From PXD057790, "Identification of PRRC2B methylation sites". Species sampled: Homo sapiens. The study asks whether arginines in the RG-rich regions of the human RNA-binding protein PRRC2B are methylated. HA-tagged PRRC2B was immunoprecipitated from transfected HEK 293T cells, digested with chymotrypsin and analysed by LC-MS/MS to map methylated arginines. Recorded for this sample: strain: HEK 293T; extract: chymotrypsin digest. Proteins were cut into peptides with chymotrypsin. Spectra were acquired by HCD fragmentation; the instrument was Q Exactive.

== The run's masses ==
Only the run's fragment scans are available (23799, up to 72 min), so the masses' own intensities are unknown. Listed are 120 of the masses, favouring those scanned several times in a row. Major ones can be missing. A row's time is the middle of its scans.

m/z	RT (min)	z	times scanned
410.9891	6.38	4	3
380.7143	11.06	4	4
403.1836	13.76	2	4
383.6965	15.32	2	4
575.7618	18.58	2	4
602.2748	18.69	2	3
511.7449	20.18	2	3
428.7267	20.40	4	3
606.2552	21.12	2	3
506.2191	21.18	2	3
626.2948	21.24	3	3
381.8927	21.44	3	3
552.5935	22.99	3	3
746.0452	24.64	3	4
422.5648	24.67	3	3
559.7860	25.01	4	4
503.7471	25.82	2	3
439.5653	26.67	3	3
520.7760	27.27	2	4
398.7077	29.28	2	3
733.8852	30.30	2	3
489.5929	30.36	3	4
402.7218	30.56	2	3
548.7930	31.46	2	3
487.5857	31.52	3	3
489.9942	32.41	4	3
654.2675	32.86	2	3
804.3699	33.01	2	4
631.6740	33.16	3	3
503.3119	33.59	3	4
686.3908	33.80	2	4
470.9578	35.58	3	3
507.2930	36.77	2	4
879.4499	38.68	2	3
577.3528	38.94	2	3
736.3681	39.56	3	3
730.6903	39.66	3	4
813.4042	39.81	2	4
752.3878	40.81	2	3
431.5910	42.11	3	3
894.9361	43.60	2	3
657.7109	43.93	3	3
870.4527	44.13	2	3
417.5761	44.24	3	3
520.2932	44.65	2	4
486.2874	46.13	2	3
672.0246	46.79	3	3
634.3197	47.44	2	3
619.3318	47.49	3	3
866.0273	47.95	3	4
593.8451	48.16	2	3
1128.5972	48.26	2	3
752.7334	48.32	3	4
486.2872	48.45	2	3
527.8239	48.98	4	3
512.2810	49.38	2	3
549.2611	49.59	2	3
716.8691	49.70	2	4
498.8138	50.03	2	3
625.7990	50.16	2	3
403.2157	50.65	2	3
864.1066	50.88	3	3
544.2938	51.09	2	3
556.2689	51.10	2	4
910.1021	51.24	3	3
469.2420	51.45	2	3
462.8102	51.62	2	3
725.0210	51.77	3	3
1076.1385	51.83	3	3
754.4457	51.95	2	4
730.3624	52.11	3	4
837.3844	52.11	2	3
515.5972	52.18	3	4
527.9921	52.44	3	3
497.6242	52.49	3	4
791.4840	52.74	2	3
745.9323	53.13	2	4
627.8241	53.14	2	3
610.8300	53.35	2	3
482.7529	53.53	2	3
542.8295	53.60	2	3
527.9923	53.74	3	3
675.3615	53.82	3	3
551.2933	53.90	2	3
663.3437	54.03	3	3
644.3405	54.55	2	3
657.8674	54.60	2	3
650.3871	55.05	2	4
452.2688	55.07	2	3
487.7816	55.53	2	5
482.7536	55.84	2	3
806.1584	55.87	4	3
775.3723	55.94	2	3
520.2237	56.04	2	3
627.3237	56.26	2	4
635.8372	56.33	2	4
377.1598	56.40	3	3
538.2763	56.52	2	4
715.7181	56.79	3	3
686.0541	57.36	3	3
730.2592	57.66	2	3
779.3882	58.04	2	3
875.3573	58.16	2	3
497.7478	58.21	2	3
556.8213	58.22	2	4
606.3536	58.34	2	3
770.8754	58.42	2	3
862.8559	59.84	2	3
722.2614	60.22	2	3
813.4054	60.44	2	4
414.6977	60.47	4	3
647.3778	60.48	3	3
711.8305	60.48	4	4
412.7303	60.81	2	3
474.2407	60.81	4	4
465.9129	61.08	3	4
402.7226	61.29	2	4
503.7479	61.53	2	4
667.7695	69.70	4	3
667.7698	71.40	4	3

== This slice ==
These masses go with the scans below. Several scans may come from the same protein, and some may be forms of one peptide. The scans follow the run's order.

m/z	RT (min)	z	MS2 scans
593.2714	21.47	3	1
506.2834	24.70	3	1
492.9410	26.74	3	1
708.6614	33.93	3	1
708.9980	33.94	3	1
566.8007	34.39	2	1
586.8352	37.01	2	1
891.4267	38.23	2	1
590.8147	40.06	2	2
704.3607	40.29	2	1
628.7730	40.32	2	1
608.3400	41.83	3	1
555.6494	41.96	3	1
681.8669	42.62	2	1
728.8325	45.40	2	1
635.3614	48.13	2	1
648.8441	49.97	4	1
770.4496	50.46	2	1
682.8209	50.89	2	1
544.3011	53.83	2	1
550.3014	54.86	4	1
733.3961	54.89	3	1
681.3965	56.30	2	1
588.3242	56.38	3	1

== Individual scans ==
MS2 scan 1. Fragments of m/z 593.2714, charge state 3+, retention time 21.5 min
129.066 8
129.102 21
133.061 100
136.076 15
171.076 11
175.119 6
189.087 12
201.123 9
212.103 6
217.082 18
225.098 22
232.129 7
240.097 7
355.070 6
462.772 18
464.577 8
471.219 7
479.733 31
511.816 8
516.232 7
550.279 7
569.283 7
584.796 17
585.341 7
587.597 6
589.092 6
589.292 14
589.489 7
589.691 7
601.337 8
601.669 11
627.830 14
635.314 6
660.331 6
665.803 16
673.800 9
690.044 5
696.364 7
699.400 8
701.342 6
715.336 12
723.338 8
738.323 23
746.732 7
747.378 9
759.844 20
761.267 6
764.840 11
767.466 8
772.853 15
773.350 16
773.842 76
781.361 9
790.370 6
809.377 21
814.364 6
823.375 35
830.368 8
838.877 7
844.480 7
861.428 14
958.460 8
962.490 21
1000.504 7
Top hit: TDYEHDKVSRDEAVN, probability 99%
Source protein: Polyribonucleotide nucleotidyltransferase 1, mitochondrial (PNPT1, Q8TCS8)
Fragment assignments: 133.061 = y(1) | 232.129 = y(2) | 790.370 = y(7) | 635.314 = y(11)++ | 781.361 = y(13)++ | 838.877 = y(14)++ | 217.082 = b(2) | 761.267 = b(6) | 673.800 = b(11)++ | 738.323 = b(12)++ | 773.842 = b(13)++ | 823.375 = b(14)++ | 1000.504 = y(9)-NH3 | 772.853 = y(13)-NH3++ | 830.368 = y(14)-NH3++ | 764.840 = b(13)-H2O++ | 814.364 = b(14)-H2O++ | 189.087 = a(2) | 587.597 = p-NH3+++ | 136.076 = imm Y | 773.350 = y(13)-NH3++ 13C

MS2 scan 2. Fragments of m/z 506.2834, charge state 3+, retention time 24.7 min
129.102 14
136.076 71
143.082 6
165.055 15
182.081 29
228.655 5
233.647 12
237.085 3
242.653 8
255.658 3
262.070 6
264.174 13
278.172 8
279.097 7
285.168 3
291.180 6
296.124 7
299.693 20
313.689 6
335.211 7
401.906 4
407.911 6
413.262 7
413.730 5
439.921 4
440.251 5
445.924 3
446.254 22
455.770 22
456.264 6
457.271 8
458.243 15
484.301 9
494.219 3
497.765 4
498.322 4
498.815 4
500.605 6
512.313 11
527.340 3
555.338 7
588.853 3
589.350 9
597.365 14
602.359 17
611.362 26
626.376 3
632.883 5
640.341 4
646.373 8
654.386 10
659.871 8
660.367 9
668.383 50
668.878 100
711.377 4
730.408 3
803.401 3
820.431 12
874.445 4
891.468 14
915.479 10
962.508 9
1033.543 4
Top hit: RQKAAAAGRIPTNY, probability 99%
Source protein: Polyribonucleotide nucleotidyltransferase 1, mitochondrial (PNPT1, Q8TCS8)
Fragment assignments: 182.081 = y(1) | 296.124 = y(2) | 820.431 = y(7) | 891.468 = y(8) | 962.508 = y(9) | 1033.543 = y(10) | 285.168 = b(2) | 413.262 = b(3) | 484.301 = b(4) | 242.653 = b(4)++ | 555.338 = b(5) | 278.172 = b(5)++ | 626.376 = b(6) | 313.689 = b(6)++ | 455.770 = b(9)++ | 512.313 = b(10)++ | 611.362 = b(12)++ | 668.383 = b(13)++ | 279.097 = y(2)-NH3 | 803.401 = y(7)-NH3 | 874.445 = y(8)-NH3 | 233.647 = b(4)-H2O++ | 602.359 = b(12)-H2O++ | 659.871 = b(13)-NH3++ | 527.340 = a(5) | 500.605 = p-NH3+++ | 143.082 = internal AA | 136.076 = imm Y | 660.367 = b(13)-NH3++ 13C

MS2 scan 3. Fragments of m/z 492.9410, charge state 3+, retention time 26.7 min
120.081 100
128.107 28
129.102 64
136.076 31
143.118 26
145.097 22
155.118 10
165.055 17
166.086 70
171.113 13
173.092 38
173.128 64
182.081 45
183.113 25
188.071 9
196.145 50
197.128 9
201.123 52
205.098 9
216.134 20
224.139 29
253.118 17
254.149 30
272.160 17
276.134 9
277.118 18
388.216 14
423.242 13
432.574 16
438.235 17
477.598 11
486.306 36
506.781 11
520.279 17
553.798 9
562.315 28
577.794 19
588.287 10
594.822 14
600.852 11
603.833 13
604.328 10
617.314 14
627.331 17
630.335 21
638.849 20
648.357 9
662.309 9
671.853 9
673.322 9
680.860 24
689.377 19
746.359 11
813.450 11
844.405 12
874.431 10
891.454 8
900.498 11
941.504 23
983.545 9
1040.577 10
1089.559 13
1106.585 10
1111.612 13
Top hit: VTAVSKTKPSPSQF, probability 99%
Source protein: Polyribonucleotide nucleotidyltransferase 1, mitochondrial (PNPT1, Q8TCS8)
Fragment assignments: 166.086 = y(1) | 662.309 = y(6) | 891.454 = y(8) | 1106.585 = y(10) | 553.798 = y(10)++ | 638.849 = y(12)++ | 689.377 = y(13)++ | 201.123 = b(2) | 272.160 = b(3) | 276.134 = y(2)-H2O | 277.118 = y(2)-NH3 | 874.431 = y(8)-NH3 | 1089.559 = y(10)-NH3 | 594.822 = y(11)-NH3++ | 630.335 = y(12)-NH3++ | 680.860 = y(13)-NH3++ | 183.113 = b(2)-H2O | 254.149 = b(3)-H2O | 173.128 = a(2) | 120.081 = imm F

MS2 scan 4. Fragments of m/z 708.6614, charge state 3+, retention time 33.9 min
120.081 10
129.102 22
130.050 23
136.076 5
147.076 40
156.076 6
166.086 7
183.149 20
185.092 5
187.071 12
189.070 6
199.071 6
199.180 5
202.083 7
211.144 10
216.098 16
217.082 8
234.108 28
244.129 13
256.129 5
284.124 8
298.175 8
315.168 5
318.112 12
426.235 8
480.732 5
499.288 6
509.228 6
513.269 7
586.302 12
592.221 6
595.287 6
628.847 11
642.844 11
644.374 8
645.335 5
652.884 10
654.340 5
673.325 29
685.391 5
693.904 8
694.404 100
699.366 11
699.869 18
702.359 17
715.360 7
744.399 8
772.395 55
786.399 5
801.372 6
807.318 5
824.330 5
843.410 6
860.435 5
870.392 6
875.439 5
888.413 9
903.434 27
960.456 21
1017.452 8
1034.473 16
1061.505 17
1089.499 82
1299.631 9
Top hit: NDRSSIVMGEPISQSSSNSQ via the M+1 peak, probability 99%
Source protein: Polyribonucleotide nucleotidyltransferase 1, mitochondrial (PNPT1, Q8TCS8)
Fragment assignments: 147.076 = y(1) | 234.108 = y(2) | 824.330 = y(8) | 1034.473 = y(10) | 673.325 = b(6) | 772.395 = b(7) | 903.434 = b(8) | 960.456 = b(9) | 480.732 = b(9)++ | 1089.499 = b(10) | 1299.631 = b(12) | 888.413 = b(17)++ | 130.050 = y(1)-NH3 | 216.098 = y(2)-H2O | 217.082 = y(2)-NH3 | 592.221 = y(6)-NH3 | 807.318 = y(8)-NH3 | 1017.452 = y(10)-NH3 | 202.083 = a(2) | 645.335 = a(6) | 744.399 = a(7) | 875.439 = a(8) | 1061.505 = a(10) | 183.149 = internal PI-CO | 187.071 = internal GE | 189.070 = internal MG | 211.144 = internal PI | 284.124 = internal GEP | 298.175 = internal PIS | 318.112 = internal MGE | 426.235 = internal PISQ | 513.269 = internal PISQS

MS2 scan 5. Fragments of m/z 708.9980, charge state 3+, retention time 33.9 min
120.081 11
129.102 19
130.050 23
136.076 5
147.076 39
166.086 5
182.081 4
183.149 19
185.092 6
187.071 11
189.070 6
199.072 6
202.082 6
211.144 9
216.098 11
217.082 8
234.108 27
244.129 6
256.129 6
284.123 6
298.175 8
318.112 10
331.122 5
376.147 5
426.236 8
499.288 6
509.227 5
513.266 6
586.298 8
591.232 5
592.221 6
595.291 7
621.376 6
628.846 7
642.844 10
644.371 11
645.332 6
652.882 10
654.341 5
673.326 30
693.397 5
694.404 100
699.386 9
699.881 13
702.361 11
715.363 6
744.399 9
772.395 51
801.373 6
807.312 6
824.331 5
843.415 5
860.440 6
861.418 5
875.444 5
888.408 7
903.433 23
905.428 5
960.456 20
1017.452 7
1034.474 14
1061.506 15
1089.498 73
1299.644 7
Top hit: NDRSSIVMGEPISQSSSNSQ via the M+2 peak, probability 99%
Source protein: Polyribonucleotide nucleotidyltransferase 1, mitochondrial (PNPT1, Q8TCS8)
Fragment assignments: 147.076 = y(1) | 234.108 = y(2) | 824.331 = y(8) | 1034.474 = y(10) | 673.326 = b(6) | 772.395 = b(7) | 903.433 = b(8) | 960.456 = b(9) | 1089.498 = b(10) | 1299.644 = b(12) | 888.408 = b(17)++ | 130.050 = y(1)-NH3 | 216.098 = y(2)-H2O | 217.082 = y(2)-NH3 | 331.122 = y(3)-NH3 | 591.232 = y(6)-H2O | 592.221 = y(6)-NH3 | 807.312 = y(8)-NH3 | 1017.452 = y(10)-NH3 | 202.082 = a(2) | 645.332 = a(6) | 744.399 = a(7) | 875.444 = a(8) | 1061.506 = a(10) | 183.149 = internal PI-CO | 187.071 = internal GE | 189.070 = internal MG | 211.144 = internal PI | 284.123 = internal GEP | 298.175 = internal PIS | 318.112 = internal MGE | 376.147 = internal SSSN | 426.236 = internal PISQ | 513.266 = internal PISQS

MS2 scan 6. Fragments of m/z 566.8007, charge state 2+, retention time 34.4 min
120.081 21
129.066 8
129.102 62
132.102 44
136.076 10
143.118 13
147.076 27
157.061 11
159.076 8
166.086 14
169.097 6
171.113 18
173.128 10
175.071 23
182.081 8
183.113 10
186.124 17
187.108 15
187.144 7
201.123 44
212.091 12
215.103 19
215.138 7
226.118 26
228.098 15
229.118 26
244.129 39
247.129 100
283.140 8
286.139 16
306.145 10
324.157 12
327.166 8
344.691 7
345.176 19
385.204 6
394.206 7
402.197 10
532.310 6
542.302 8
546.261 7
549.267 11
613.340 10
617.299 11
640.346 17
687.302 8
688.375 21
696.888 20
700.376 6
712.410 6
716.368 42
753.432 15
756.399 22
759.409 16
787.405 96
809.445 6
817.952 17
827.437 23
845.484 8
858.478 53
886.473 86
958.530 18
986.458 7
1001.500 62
Top hit: SSAGSRAVAVDL, probability 99%
Source protein: Polyribonucleotide nucleotidyltransferase 1, mitochondrial (PNPT1, Q8TCS8)
Fragment assignments: 132.102 = y(1) | 247.129 = y(2) | 958.530 = y(10) | 175.071 = b(2) | 546.261 = b(6) | 617.299 = b(7) | 716.368 = b(8) | 787.405 = b(9) | 394.206 = b(9)++ | 886.473 = b(10) | 1001.500 = b(11) | 229.118 = y(2)-H2O | 157.061 = b(2)-H2O | 228.098 = b(3)-H2O | 385.204 = b(9)-H2O++ | 147.076 = a(2) | 688.375 = a(8) | 759.409 = a(9) | 858.478 = a(10) | 129.066 = internal AG | 143.118 = internal AV-CO | 159.076 = internal SA | 171.113 = internal AV | 187.108 = internal VD-CO | 215.103 = internal VD | 286.139 = internal AVD

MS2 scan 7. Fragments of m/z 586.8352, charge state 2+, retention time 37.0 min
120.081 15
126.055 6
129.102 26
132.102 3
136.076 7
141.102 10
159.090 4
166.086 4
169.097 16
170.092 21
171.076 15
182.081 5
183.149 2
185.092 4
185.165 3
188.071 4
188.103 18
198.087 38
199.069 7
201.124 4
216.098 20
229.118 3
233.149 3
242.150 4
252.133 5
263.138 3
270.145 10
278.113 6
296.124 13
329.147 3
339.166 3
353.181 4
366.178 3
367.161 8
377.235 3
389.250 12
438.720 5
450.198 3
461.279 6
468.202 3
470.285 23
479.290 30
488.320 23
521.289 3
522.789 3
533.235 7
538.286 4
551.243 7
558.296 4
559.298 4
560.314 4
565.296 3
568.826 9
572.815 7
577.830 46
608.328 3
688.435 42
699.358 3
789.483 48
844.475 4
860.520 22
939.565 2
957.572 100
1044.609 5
Top hit: QSPATTVVRTL, probability 99%
Source protein: Polyribonucleotide nucleotidyltransferase 1, mitochondrial (PNPT1, Q8TCS8)
Fragment assignments: 132.102 = y(1) | 233.149 = y(2) | 389.250 = y(3) | 488.320 = y(4) | 688.435 = y(6) | 789.483 = y(7) | 860.520 = y(8) | 957.572 = y(9) | 479.290 = y(9)++ | 1044.609 = y(10) | 216.098 = b(2) | 521.289 = b(10)++ | 939.565 = y(9)-H2O | 470.285 = y(9)-H2O++ | 198.087 = b(2)-H2O | 199.069 = b(2)-NH3 | 296.124 = b(3)-NH3 | 366.178 = b(4)-H2O | 367.161 = b(4)-NH3 | 188.103 = a(2) | 577.830 = p-H2O++ | 141.102 = internal PA-CO | 169.097 = internal PA | 185.092 = internal SP | 201.124 = internal TV | 252.133 = internal PAT-H2O | 270.145 = internal PAT

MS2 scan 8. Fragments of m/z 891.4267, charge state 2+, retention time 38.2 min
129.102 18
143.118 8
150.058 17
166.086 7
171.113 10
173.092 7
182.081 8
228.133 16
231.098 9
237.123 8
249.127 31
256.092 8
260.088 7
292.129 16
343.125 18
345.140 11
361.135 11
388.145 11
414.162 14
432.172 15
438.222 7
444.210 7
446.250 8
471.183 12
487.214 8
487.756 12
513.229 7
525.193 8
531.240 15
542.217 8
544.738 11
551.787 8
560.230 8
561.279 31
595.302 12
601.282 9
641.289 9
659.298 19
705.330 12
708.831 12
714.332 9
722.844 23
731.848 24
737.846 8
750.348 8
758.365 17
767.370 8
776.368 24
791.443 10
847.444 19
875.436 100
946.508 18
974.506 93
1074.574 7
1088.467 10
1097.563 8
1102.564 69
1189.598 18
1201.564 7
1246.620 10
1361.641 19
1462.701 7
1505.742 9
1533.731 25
Top hit: ARFADGSAVVQSGDTAVM, probability 99%
Source protein: Polyribonucleotide nucleotidyltransferase 1, mitochondrial (PNPT1, Q8TCS8)
Fragment assignments: 150.058 = y(1) | 249.127 = y(2) | 446.250 = b(4) | 561.279 = b(5) | 705.330 = b(7) | 776.368 = b(8) | 875.436 = b(9) | 438.222 = b(9)++ | 974.506 = b(10) | 487.756 = b(10)++ | 1102.564 = b(11) | 551.787 = b(11)++ | 1189.598 = b(12) | 595.302 = b(12)++ | 1246.620 = b(13) | 1361.641 = b(14) | 1462.701 = b(15) | 731.848 = b(15)++ | 1533.731 = b(16) | 767.370 = b(16)++ | 758.365 = b(8)-H2O | 722.844 = b(15)-H2O++ | 847.444 = a(9) | 946.508 = a(10) | 1074.574 = a(11) | 1505.742 = a(16) | 143.118 = internal AV-CO | 171.113 = internal AV | 173.092 = internal TA | 228.133 = internal VQ | 260.088 = internal DGS | 345.140 = internal GDTA | 361.135 = internal SGDT | 388.145 = internal QSGD

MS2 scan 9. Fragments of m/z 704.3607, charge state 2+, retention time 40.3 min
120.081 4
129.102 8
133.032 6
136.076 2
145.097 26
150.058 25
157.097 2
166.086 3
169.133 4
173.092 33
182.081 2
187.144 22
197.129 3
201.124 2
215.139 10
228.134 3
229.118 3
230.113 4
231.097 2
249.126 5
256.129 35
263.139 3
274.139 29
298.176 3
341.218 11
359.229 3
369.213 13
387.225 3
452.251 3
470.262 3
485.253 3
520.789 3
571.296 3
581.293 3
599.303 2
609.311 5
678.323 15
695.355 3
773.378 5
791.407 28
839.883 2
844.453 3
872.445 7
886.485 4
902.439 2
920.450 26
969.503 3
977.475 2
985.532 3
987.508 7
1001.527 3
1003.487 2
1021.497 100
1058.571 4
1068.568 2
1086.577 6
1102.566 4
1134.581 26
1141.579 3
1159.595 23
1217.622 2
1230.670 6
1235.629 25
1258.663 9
Top hit: TATITEIRDTGVM, probability 99%
Source protein: Polyribonucleotide nucleotidyltransferase 1, mitochondrial (PNPT1, Q8TCS8)
Fragment assignments: 150.058 = y(1) | 249.126 = y(2) | 678.323 = y(6) | 791.407 = y(7) | 920.450 = y(8) | 1021.497 = y(9) | 1134.581 = y(10) | 1235.629 = y(11) | 173.092 = b(2) | 274.139 = b(3) | 387.225 = b(4) | 1001.527 = b(9) | 1102.566 = b(10) | 1159.595 = b(11) | 1258.663 = b(12) | 902.439 = y(8)-H2O | 1003.487 = y(9)-H2O | 1217.622 = y(11)-H2O | 609.311 = y(11)-H2O++ | 256.129 = b(3)-H2O | 369.213 = b(4)-H2O | 470.262 = b(5)-H2O | 599.303 = b(6)-H2O | 1141.579 = b(11)-H2O | 571.296 = b(11)-H2O++ | 145.097 = a(2) | 359.229 = a(4) | 1230.670 = a(12) | 695.355 = p-H2O++ | 129.102 = internal GV-CO | 157.097 = internal GV | 187.144 = internal TI-CO | 197.129 = internal TI-H2O | 215.139 = internal TI | 231.097 = internal TE

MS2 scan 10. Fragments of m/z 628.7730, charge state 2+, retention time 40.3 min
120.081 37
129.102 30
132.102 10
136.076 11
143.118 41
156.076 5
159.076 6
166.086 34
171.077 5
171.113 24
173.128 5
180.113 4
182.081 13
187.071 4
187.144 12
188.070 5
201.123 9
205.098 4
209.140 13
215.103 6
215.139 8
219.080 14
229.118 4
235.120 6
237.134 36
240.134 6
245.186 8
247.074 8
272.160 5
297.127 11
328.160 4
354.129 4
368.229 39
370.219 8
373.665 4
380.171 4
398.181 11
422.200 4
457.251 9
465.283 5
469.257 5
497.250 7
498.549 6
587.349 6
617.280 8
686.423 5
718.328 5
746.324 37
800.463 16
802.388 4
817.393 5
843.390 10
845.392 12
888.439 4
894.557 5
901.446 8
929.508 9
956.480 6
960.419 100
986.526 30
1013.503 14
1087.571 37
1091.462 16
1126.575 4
Top hit: RNVSC(cam)EVDMF, probability 99%
Source protein: Polyribonucleotide nucleotidyltransferase 1, mitochondrial (PNPT1, Q8TCS8)
Fragment assignments: 166.086 = y(1) | 297.127 = y(2) | 370.219 = b(3) | 457.251 = b(4) | 617.280 = b(5) | 746.324 = b(6) | 373.665 = b(6)++ | 845.392 = b(7) | 960.419 = b(8) | 1091.462 = b(9) | 718.328 = a(6) | 817.393 = a(7) | 120.081 = imm F

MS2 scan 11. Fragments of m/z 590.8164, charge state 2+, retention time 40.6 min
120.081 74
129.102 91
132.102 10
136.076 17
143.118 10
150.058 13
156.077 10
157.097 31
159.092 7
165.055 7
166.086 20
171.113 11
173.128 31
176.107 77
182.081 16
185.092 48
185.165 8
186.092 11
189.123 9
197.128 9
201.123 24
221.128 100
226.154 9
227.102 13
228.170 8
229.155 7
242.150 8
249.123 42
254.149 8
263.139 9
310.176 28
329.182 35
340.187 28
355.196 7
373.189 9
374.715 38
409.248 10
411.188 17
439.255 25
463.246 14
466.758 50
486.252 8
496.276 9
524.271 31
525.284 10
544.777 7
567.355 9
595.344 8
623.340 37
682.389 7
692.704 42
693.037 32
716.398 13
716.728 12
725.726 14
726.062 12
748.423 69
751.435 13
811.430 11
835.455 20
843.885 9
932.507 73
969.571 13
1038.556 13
Top hit: FTPSPEIVKY, probability 99%
Source protein: Polyribonucleotide nucleotidyltransferase 1, mitochondrial (PNPT1, Q8TCS8)
Fragment assignments: 182.081 = y(1) | 310.176 = y(2) | 409.248 = y(3) | 748.423 = y(6) | 374.715 = y(6)++ | 835.455 = y(7) | 932.507 = y(8) | 466.758 = y(8)++ | 249.123 = b(2) | 221.128 = a(2) | 340.187 = internal PEI | 411.188 = internal PSPE | 439.255 = internal PEIV | 524.271 = internal PSPEI | 623.340 = internal PSPEIV | 120.081 = imm F | 136.076 = imm Y

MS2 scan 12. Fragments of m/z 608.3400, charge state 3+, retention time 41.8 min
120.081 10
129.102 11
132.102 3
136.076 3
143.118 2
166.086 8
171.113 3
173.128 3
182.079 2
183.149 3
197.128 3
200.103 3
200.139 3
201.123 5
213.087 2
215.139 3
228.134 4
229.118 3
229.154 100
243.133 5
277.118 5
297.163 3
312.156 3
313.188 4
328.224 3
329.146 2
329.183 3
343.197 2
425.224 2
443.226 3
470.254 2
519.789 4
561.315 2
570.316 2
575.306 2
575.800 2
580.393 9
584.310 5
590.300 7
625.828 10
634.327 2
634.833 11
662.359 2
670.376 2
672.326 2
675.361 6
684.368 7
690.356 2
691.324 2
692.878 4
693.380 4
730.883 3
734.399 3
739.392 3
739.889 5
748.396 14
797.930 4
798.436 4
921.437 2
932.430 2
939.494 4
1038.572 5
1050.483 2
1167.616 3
Top hit: ASRKENGPVVETVQVPL, probability 99%
Source protein: Polyribonucleotide nucleotidyltransferase 1, mitochondrial (PNPT1, Q8TCS8)
Fragment assignments: 132.102 = y(1) | 229.154 = y(2) | 328.224 = y(3) | 939.494 = b(9) | 470.254 = b(9)++ | 1038.572 = b(10) | 519.789 = b(10)++ | 1167.616 = b(11) | 584.310 = b(11)++ | 634.833 = b(12)++ | 684.368 = b(13)++ | 748.396 = b(14)++ | 797.930 = b(15)++ | 297.163 = b(3)-H2O | 575.306 = b(11)-H2O++ | 575.800 = b(11)-NH3++ | 625.828 = b(12)-H2O++ | 675.361 = b(13)-H2O++ | 739.392 = b(14)-H2O++ | 739.889 = b(14)-NH3++ | 173.128 = internal TV-CO | 197.128 = internal PV | 200.139 = internal VQ-CO | 201.123 = internal TV | 228.134 = internal VQ | 229.118 = internal VE | 329.183 = internal TVQ | 798.436 = b(15)++ 13C

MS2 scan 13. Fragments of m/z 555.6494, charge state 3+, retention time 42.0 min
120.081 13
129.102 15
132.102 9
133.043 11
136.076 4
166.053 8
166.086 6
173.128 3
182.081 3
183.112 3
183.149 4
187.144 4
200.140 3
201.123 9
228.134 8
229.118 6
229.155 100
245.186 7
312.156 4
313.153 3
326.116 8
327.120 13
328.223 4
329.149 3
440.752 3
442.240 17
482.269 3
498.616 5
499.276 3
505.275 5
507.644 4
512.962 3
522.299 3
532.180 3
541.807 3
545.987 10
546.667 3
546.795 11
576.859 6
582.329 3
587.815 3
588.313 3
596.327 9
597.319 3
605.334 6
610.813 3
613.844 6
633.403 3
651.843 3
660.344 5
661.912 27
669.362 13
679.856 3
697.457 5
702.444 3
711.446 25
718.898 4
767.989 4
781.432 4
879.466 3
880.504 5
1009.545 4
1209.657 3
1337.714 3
Relative to scan 12, the neutral mass is about 158.07 Da lighter. The peaks in common include scan 12's y(1), y(2) and y(3). Moved by the same mass, divided by the ion's charge: scan 12's b(9) to 781.432 (b(7) here), b(10) to 880.504 (b(8) here), b(10)++ to 440.752 (b(8)++ here), b(11) to 1009.545 (b(9) here), b(11)++ to 505.275 (b(9)++ here).
Top hit: RKENGPVVETVQVPL, probability 99%
Source protein: Polyribonucleotide nucleotidyltransferase 1, mitochondrial (PNPT1, Q8TCS8)
Fragment assignments: 132.102 = y(1) | 229.155 = y(2) | 328.223 = y(3) | 781.432 = b(7) | 880.504 = b(8) | 440.752 = b(8)++ | 1009.545 = b(9) | 505.275 = b(9)++ | 1209.657 = b(11) | 605.334 = b(11)++ | 1337.714 = b(12) | 669.362 = b(12)++ | 718.898 = b(13)++ | 546.795 = b(10)-H2O++ | 596.327 = b(11)-H2O++

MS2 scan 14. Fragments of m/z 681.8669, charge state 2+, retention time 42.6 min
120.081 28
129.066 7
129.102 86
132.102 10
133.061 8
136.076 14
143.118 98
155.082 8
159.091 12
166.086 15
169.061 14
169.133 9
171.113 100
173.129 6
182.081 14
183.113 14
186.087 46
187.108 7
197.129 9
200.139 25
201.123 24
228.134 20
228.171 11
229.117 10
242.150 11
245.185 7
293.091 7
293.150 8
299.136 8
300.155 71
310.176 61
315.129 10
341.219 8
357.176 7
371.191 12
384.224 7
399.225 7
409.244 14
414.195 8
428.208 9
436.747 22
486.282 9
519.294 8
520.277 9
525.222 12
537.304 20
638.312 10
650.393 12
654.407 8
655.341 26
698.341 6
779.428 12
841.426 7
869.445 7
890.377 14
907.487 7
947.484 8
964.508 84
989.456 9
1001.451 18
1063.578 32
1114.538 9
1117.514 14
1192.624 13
Top hit: GLEVGQEIQVKY, probability 99%
Source protein: Polyribonucleotide nucleotidyltransferase 1, mitochondrial (PNPT1, Q8TCS8)
Fragment assignments: 182.081 = y(1) | 310.176 = y(2) | 409.244 = y(3) | 537.304 = y(4) | 650.393 = y(5) | 779.428 = y(6) | 907.487 = y(7) | 964.508 = y(8) | 1063.578 = y(9) | 1192.624 = y(10) | 171.113 = b(2) | 300.155 = b(3) | 399.225 = b(4) | 293.150 = y(2)-NH3 | 519.294 = y(4)-H2O | 520.277 = y(4)-NH3 | 947.484 = y(8)-NH3 | 143.118 = a(2) | 186.087 = internal GQ | 200.139 = internal QV-CO | 201.123 = internal EV-CO | 228.134 = internal QV | 228.171 = internal VK | 229.117 = internal EV | 242.150 = internal IQ | 315.129 = internal GQE | 341.219 = internal IQV | 371.191 = internal QEI | 414.195 = internal EVGQ | 136.076 = imm Y

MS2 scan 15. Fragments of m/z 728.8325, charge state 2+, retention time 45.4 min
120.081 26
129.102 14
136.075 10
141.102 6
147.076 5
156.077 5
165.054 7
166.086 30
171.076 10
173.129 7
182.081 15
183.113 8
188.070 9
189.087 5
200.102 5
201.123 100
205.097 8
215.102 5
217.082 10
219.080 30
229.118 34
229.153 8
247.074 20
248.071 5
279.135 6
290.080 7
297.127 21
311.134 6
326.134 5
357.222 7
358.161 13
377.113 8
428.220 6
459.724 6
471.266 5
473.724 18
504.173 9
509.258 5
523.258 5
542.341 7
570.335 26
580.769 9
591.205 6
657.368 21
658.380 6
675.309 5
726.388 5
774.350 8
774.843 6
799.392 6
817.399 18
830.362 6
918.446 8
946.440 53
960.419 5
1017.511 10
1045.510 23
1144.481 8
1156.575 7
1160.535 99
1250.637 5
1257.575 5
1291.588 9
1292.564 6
Against scan 10, the neutral mass is about 200.12 Da heavier. Shared peaks include scan 10's y(1) and y(2). Moved by the same mass, divided by the ion's charge: scan 10's b(3) to 570.335 (b(5) here), b(4) to 657.368 (b(6) here), b(5) to 817.399 (b(7) here), b(6) to 946.440 (b(8) here), b(6)++ to 473.724 (b(8)++ here).
Top hit: SLRNVSC(cam)EVDMF, probability 99%
Source protein: Polyribonucleotide nucleotidyltransferase 1, mitochondrial (PNPT1, Q8TCS8)
Fragment assignments: 166.086 = y(1) | 297.127 = y(2) | 201.123 = b(2) | 357.222 = b(3) | 471.266 = b(4) | 570.335 = b(5) | 657.368 = b(6) | 817.399 = b(7) | 946.440 = b(8) | 473.724 = b(8)++ | 1045.510 = b(9) | 523.258 = b(9)++ | 1160.535 = b(10) | 580.769 = b(10)++ | 1291.588 = b(11) | 183.113 = b(2)-H2O | 799.392 = b(7)-H2O | 173.129 = a(2) | 542.341 = a(5) | 918.446 = a(8) | 1017.511 = a(9) | 215.102 = internal VD | 219.080 = internal DM-CO | 229.118 = internal EV | 247.074 = internal DM | 248.071 = internal SC(cam) | 290.080 = internal C(cam)E | 377.113 = internal SC(cam)E | 504.173 = internal C(cam)EVD | 120.081 = imm F

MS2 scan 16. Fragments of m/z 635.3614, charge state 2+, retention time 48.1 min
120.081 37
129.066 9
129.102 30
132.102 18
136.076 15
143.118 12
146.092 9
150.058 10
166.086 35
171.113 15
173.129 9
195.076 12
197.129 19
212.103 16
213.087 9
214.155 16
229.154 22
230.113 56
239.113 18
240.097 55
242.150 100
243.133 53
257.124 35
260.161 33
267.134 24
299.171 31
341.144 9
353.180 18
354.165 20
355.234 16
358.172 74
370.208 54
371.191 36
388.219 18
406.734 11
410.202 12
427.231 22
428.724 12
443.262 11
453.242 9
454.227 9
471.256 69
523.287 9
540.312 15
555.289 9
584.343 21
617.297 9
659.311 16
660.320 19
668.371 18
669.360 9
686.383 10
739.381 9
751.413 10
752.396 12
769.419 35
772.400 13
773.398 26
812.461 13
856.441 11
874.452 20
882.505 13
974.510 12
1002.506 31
Top hit: TQQIIQGIQQL, probability 99%
Source protein: Polyribonucleotide nucleotidyltransferase 1, mitochondrial (PNPT1, Q8TCS8)
Fragment assignments: 132.102 = y(1) | 260.161 = y(2) | 388.219 = y(3) | 686.383 = y(6) | 230.113 = b(2) | 358.172 = b(3) | 471.256 = b(4) | 584.343 = b(5) | 769.419 = b(7) | 882.505 = b(8) | 242.150 = y(2)-H2O | 243.133 = y(2)-NH3 | 370.208 = y(3)-H2O | 371.191 = y(3)-NH3 | 669.360 = y(6)-NH3 | 212.103 = b(2)-H2O | 213.087 = b(2)-NH3 | 341.144 = b(3)-NH3 | 453.242 = b(4)-H2O | 454.227 = b(4)-NH3 | 751.413 = b(7)-H2O | 752.396 = b(7)-NH3 | 443.262 = a(4) | 299.171 = internal IQG | 355.234 = internal QII | 427.231 = internal QGIQ

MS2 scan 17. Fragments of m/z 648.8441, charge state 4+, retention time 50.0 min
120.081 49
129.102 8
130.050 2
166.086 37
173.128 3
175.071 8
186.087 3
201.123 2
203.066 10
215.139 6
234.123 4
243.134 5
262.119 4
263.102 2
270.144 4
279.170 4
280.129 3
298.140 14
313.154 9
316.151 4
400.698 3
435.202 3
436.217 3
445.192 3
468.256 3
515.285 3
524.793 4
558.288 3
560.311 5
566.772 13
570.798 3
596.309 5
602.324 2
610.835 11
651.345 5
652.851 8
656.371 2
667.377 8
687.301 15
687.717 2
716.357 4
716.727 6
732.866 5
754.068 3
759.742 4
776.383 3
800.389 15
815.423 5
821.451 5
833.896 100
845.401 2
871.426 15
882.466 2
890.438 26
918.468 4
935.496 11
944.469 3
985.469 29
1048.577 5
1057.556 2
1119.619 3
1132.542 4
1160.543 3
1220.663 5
Top hit: DSLESGIKSDQVITAINGIKDKNF, probability 99%
Source protein: Polyribonucleotide nucleotidyltransferase 1, mitochondrial (PNPT1, Q8TCS8)
Fragment assignments: 166.086 = y(1) | 280.129 = y(2) | 651.345 = y(5) | 821.451 = y(7) | 935.496 = y(8) | 468.256 = y(8)++ | 1048.577 = y(9) | 524.793 = y(9)++ | 1119.619 = y(10) | 560.311 = y(10)++ | 1220.663 = y(11) | 610.835 = y(11)++ | 667.377 = y(12)++ | 687.717 = y(19)+++ | 716.727 = y(20)+++ | 759.742 = y(21)+++ | 203.066 = b(2) | 316.151 = b(3) | 445.192 = b(4) | 1160.543 = b(11) | 262.119 = y(2)-H2O | 263.102 = y(2)-NH3 | 918.468 = y(8)-NH3 | 602.324 = y(11)-NH3++ | 298.140 = b(3)-H2O | 175.071 = a(2) | 120.081 = imm F
Another precursor seems to contribute: RATENDIANFF [z=2] - 313.154 = y(2) | 687.301 = b(6) | 800.389 = b(7) | 871.426 = b(8) | 985.469 = b(9) | 1132.542 = b(10)

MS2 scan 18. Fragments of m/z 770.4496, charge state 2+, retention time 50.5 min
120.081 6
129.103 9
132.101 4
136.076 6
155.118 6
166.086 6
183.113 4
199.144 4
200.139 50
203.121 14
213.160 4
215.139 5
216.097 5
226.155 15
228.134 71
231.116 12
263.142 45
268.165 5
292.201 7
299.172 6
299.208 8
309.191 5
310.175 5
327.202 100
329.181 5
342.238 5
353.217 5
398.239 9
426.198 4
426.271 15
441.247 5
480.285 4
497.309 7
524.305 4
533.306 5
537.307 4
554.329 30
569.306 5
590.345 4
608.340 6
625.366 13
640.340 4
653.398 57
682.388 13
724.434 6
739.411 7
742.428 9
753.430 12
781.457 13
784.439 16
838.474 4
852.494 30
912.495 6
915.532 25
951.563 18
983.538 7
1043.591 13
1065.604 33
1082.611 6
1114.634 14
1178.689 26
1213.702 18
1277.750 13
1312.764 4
Top hit: NLVVAGAPKSQIVML, probability 99%
Source protein: Polyribonucleotide nucleotidyltransferase 1, mitochondrial (PNPT1, Q8TCS8)
Fragment assignments: 132.101 = y(1) | 263.142 = y(2) | 915.532 = y(8) | 1043.591 = y(10) | 1114.634 = y(11) | 1213.702 = y(12) | 1312.764 = y(13) | 228.134 = b(2) | 327.202 = b(3) | 426.271 = b(4) | 497.309 = b(5) | 554.329 = b(6) | 625.366 = b(7) | 1065.604 = b(11) | 533.306 = b(11)++ | 1178.689 = b(12) | 1277.750 = b(13) | 309.191 = b(3)-H2O | 310.175 = b(3)-NH3 | 480.285 = b(5)-NH3 | 537.307 = b(6)-NH3 | 608.340 = b(7)-NH3 | 524.305 = b(11)-H2O++ | 200.139 = a(2) | 299.208 = a(3) | 199.144 = internal VV | 203.121 = internal VM-CO | 213.160 = internal LV | 216.097 = internal SQ | 226.155 = internal PK | 231.116 = internal VM | 299.172 = internal VAGA | 329.181 = internal SQI | 441.247 = internal PKSQ | 653.398 = internal PKSQIV

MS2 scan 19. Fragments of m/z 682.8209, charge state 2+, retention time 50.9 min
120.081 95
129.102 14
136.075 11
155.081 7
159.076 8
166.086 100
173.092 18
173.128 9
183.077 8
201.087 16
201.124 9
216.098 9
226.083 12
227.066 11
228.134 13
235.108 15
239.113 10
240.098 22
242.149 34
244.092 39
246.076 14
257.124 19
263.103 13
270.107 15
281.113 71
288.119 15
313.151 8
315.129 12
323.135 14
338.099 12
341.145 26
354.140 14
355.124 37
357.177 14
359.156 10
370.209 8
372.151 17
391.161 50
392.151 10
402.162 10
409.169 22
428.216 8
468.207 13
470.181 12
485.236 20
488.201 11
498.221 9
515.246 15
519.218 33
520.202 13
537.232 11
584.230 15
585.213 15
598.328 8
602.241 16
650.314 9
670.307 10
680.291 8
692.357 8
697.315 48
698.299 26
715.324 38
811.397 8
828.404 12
Top hit: EASAENILQQDF, probability 99%
Source protein: Polyribonucleotide nucleotidyltransferase 1, mitochondrial (PNPT1, Q8TCS8)
Fragment assignments: 166.086 = y(1) | 281.113 = y(2) | 409.169 = y(3) | 537.232 = y(4) | 650.314 = y(5) | 201.087 = b(2) | 288.119 = b(3) | 359.156 = b(4) | 488.201 = b(5) | 602.241 = b(6) | 715.324 = b(7) | 828.404 = b(8) | 263.103 = y(2)-H2O | 391.161 = y(3)-H2O | 519.218 = y(4)-H2O | 520.202 = y(4)-NH3 | 183.077 = b(2)-H2O | 270.107 = b(3)-H2O | 341.145 = b(4)-H2O | 584.230 = b(6)-H2O | 585.213 = b(6)-NH3 | 697.315 = b(7)-H2O | 698.299 = b(7)-NH3 | 173.092 = a(2) | 159.076 = internal AS | 216.098 = internal EN-CO | 226.083 = internal EN-H2O | 228.134 = internal NI | 242.149 = internal LQ | 244.092 = internal EN | 257.124 = internal QQ | 315.129 = internal AEN | 357.177 = internal ENI | 370.209 = internal LQQ | 372.151 = internal QQD | 402.162 = internal SAEN | 428.216 = internal AENI | 485.236 = internal LQQD | 120.081 = imm F

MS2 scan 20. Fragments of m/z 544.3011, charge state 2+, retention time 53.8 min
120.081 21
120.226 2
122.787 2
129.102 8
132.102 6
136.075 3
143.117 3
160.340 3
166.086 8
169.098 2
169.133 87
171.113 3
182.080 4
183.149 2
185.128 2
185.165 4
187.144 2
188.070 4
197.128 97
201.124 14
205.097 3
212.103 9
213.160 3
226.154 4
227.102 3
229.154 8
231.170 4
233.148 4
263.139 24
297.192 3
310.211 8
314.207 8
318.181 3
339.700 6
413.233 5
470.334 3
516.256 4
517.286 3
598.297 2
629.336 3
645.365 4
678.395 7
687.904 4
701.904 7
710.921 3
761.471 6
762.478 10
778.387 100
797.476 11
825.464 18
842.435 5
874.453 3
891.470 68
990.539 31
Top hit: PVIPRDFPF, probability 99%
Source protein: Polyribonucleotide nucleotidyltransferase 1, mitochondrial (PNPT1, Q8TCS8)
Fragment assignments: 166.086 = y(1) | 263.139 = y(2) | 778.387 = y(6) | 891.470 = y(7) | 990.539 = y(8) | 197.128 = b(2) | 310.211 = b(3) | 678.395 = b(6) | 339.700 = b(6)++ | 825.464 = b(7) | 413.233 = b(7)++ | 169.133 = a(2) | 185.165 = internal VI-CO | 213.160 = internal VI | 516.256 = internal PRDF | 120.081 = imm F

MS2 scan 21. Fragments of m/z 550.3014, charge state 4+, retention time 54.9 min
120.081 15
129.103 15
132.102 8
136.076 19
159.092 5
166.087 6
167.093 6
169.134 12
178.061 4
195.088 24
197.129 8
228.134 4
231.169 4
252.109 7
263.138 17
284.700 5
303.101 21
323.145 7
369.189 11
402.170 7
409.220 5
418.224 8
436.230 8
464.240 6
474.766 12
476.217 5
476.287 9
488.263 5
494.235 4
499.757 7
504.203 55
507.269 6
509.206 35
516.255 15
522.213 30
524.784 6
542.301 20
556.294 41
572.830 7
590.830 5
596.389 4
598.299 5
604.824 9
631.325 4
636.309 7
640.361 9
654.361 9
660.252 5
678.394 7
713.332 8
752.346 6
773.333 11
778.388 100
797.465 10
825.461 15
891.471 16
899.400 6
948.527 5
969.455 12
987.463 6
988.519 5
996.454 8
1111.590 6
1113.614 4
Compared with scan 20, this peptide measures about 1110.59 Da heavier. Recurring here: that scan's y(1), y(2), y(6) and y(7).
Top hit: GHGALAEKALYPVIPRDFPF, probability 99%
Source protein: Polyribonucleotide nucleotidyltransferase 1, mitochondrial (PNPT1, Q8TCS8)
Fragment assignments: 166.087 = y(1) | 263.138 = y(2) | 778.388 = y(6) | 891.471 = y(7) | 195.088 = b(2) | 252.109 = b(3) | 323.145 = b(4) | 436.230 = b(5) | 507.269 = b(6) | 636.309 = b(7) | 418.224 = b(9)++ | 948.527 = b(10) | 474.766 = b(10)++ | 1111.590 = b(11) | 556.294 = b(11)++ | 604.824 = b(12)++ | 654.361 = b(13)++ | 409.220 = b(9)-H2O++ | 167.093 = a(2) | 169.134 = internal PV-CO | 197.129 = internal PV | 369.189 = internal PRD | 476.287 = internal KALY | 516.255 = internal PRDF | 678.394 = internal PVIPRD | 120.081 = imm F | 136.076 = imm Y

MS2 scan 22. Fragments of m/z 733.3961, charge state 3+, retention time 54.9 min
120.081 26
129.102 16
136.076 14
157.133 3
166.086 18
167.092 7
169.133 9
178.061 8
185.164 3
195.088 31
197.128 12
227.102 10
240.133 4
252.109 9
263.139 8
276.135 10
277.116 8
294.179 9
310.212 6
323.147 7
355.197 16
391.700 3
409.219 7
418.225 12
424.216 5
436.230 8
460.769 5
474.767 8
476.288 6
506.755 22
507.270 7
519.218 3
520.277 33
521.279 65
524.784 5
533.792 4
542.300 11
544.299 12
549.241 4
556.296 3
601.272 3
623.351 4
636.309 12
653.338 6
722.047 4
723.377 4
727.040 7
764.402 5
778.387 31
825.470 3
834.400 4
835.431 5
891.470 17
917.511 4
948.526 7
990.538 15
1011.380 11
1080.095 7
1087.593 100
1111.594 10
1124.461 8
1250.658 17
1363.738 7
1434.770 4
Same neutral mass as scan 21, in a different charge state and at about the same time. Recurring here: that scan's b(10), b(10)++, b(11), b(11)++, y(1), y(2), y(6) and y(7).
Top hit: GHGALAEKALYPVIPRDFPF, probability 99%
Source protein: Polyribonucleotide nucleotidyltransferase 1, mitochondrial (PNPT1, Q8TCS8)
Fragment assignments: 166.086 = y(1) | 263.139 = y(2) | 778.387 = y(6) | 891.470 = y(7) | 990.538 = y(8) | 1087.593 = y(9) | 544.299 = y(9)++ | 1250.658 = y(10) | 1363.738 = y(11) | 1434.770 = y(12) | 195.088 = b(2) | 252.109 = b(3) | 323.147 = b(4) | 436.230 = b(5) | 507.270 = b(6) | 636.309 = b(7) | 764.402 = b(8) | 418.225 = b(9)++ | 948.526 = b(10) | 474.767 = b(10)++ | 1111.594 = b(11) | 556.296 = b(11)++ | 409.219 = b(9)-H2O++ | 167.092 = a(2) | 169.133 = internal PV-CO | 197.128 = internal PV | 310.212 = internal PVI | 476.288 = internal KALY | 120.081 = imm F | 136.076 = imm Y

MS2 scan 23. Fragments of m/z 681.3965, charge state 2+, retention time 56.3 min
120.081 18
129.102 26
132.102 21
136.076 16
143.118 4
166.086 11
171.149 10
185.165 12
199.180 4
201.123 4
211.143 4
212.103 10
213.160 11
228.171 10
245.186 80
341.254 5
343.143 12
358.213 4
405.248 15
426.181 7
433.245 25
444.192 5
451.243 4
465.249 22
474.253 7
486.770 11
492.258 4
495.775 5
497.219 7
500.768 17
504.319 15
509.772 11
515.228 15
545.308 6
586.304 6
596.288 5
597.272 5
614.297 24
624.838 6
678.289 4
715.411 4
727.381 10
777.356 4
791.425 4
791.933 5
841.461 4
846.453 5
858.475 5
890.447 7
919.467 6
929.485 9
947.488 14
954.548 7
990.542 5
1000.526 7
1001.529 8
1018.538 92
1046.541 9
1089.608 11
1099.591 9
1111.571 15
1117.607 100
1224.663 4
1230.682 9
Top hit: VKLYPNMTAVLL, probability 99%
Source protein: Polyribonucleotide nucleotidyltransferase 1, mitochondrial (PNPT1, Q8TCS8)
Fragment assignments: 132.102 = y(1) | 245.186 = y(2) | 858.475 = y(8) | 228.171 = b(2) | 341.254 = b(3) | 504.319 = b(4) | 715.411 = b(6) | 358.213 = b(6)++ | 846.453 = b(7) | 474.253 = b(8)++ | 1018.538 = b(9) | 509.772 = b(9)++ | 1117.607 = b(10) | 1230.682 = b(11) | 211.143 = b(2)-NH3 | 929.485 = b(8)-H2O | 465.249 = b(8)-H2O++ | 1000.526 = b(9)-H2O | 500.768 = b(9)-H2O++ | 1099.591 = b(10)-H2O | 990.542 = a(9) | 1089.608 = a(10) | 185.165 = internal VL-CO | 212.103 = internal PN | 213.160 = internal VL | 343.143 = internal PNM | 405.248 = internal KLY | 444.192 = internal PNMT | 515.228 = internal PNMTA | 614.297 = internal PNMTAV | 136.076 = imm Y | 1001.529 = b(9)-H2O 13C

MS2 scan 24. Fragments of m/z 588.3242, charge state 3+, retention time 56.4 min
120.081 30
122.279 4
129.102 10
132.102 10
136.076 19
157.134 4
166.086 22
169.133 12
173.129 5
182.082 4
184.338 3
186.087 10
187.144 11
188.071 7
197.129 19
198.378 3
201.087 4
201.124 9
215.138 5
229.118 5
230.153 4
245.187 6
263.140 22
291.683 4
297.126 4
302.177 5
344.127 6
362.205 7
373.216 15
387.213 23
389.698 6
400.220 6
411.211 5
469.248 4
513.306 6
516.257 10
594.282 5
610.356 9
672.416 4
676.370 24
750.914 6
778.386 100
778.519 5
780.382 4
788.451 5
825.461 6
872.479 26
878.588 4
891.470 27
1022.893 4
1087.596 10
Compared with scan 22, this peptide measures about 435.22 Da lighter. The peaks in common include that scan's y(1), y(2), y(6), y(7) and y(9). Moved by the same mass: that scan's b(7) to 201.087 (b(2) here), b(10) to 513.306 (b(5) here), b(11) to 676.370 (b(6) here).
Top hit: AEKALYPVIPRDFPF, probability 99%
Source protein: Polyribonucleotide nucleotidyltransferase 1, mitochondrial (PNPT1, Q8TCS8)
Fragment assignments: 166.086 = y(1) | 263.140 = y(2) | 778.386 = y(6) | 389.698 = y(6)++ | 891.470 = y(7) | 1087.596 = y(9) | 201.087 = b(2) | 400.220 = b(4) | 513.306 = b(5) | 676.370 = b(6) | 387.213 = b(7)++ | 872.479 = b(8) | 750.914 = b(13)++ | 169.133 = internal PV-CO | 197.129 = internal PV | 516.257 = internal PRDF | 120.081 = imm F | 136.076 = imm Y

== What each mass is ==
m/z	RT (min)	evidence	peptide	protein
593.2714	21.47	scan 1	TDYEHDKVSRDEAVN	PNPT1
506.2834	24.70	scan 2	RQKAAAAGRIPTNY	PNPT1
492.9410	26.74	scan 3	VTAVSKTKPSPSQF	PNPT1
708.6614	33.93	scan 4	NDRSSIVMGEPISQSSSNSQ via the M+1 peak	PNPT1
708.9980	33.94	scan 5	NDRSSIVMGEPISQSSSNSQ via the M+2 peak	PNPT1
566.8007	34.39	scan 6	SSAGSRAVAVDL	PNPT1
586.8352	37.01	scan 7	QSPATTVVRTL	PNPT1
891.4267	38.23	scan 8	ARFADGSAVVQSGDTAVM	PNPT1
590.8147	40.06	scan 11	FTPSPEIVKY	PNPT1
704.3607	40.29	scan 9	TATITEIRDTGVM	PNPT1
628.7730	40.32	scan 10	RNVSC(cam)EVDMF	PNPT1
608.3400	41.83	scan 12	ASRKENGPVVETVQVPL	PNPT1
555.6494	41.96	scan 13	RKENGPVVETVQVPL	PNPT1
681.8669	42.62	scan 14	GLEVGQEIQVKY	PNPT1
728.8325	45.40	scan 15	SLRNVSC(cam)EVDMF	PNPT1
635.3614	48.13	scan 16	TQQIIQGIQQL	PNPT1
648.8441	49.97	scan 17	DSLESGIKSDQVITAINGIKDKNF	PNPT1
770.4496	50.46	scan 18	NLVVAGAPKSQIVML	PNPT1
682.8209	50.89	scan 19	EASAENILQQDF	PNPT1
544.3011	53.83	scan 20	PVIPRDFPF	PNPT1
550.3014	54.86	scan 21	GHGALAEKALYPVIPRDFPF	PNPT1
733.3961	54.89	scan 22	GHGALAEKALYPVIPRDFPF	PNPT1
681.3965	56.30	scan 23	VKLYPNMTAVLL	PNPT1
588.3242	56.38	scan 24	AEKALYPVIPRDFPF	PNPT1

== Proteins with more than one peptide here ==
- Scans 1, 2, 3, 4, 5, 6, 7, 8, 9, 10, 11, 12, 13, 14, 15, 16, 17, 18, 19, 20, 21, 22, 23 and 24: 22 peptides of Polyribonucleotide nucleotidyltransferase 1, mitochondrial (PNPT1, Q8TCS8). These scans cover residues 40-51, 64-95, 103-116, 215-241, 252-262, 277-286, 300-314, 366-377, 400-423, 449-468, 598-614, 683-707, 724-735 and 753-783 of its 783 residues.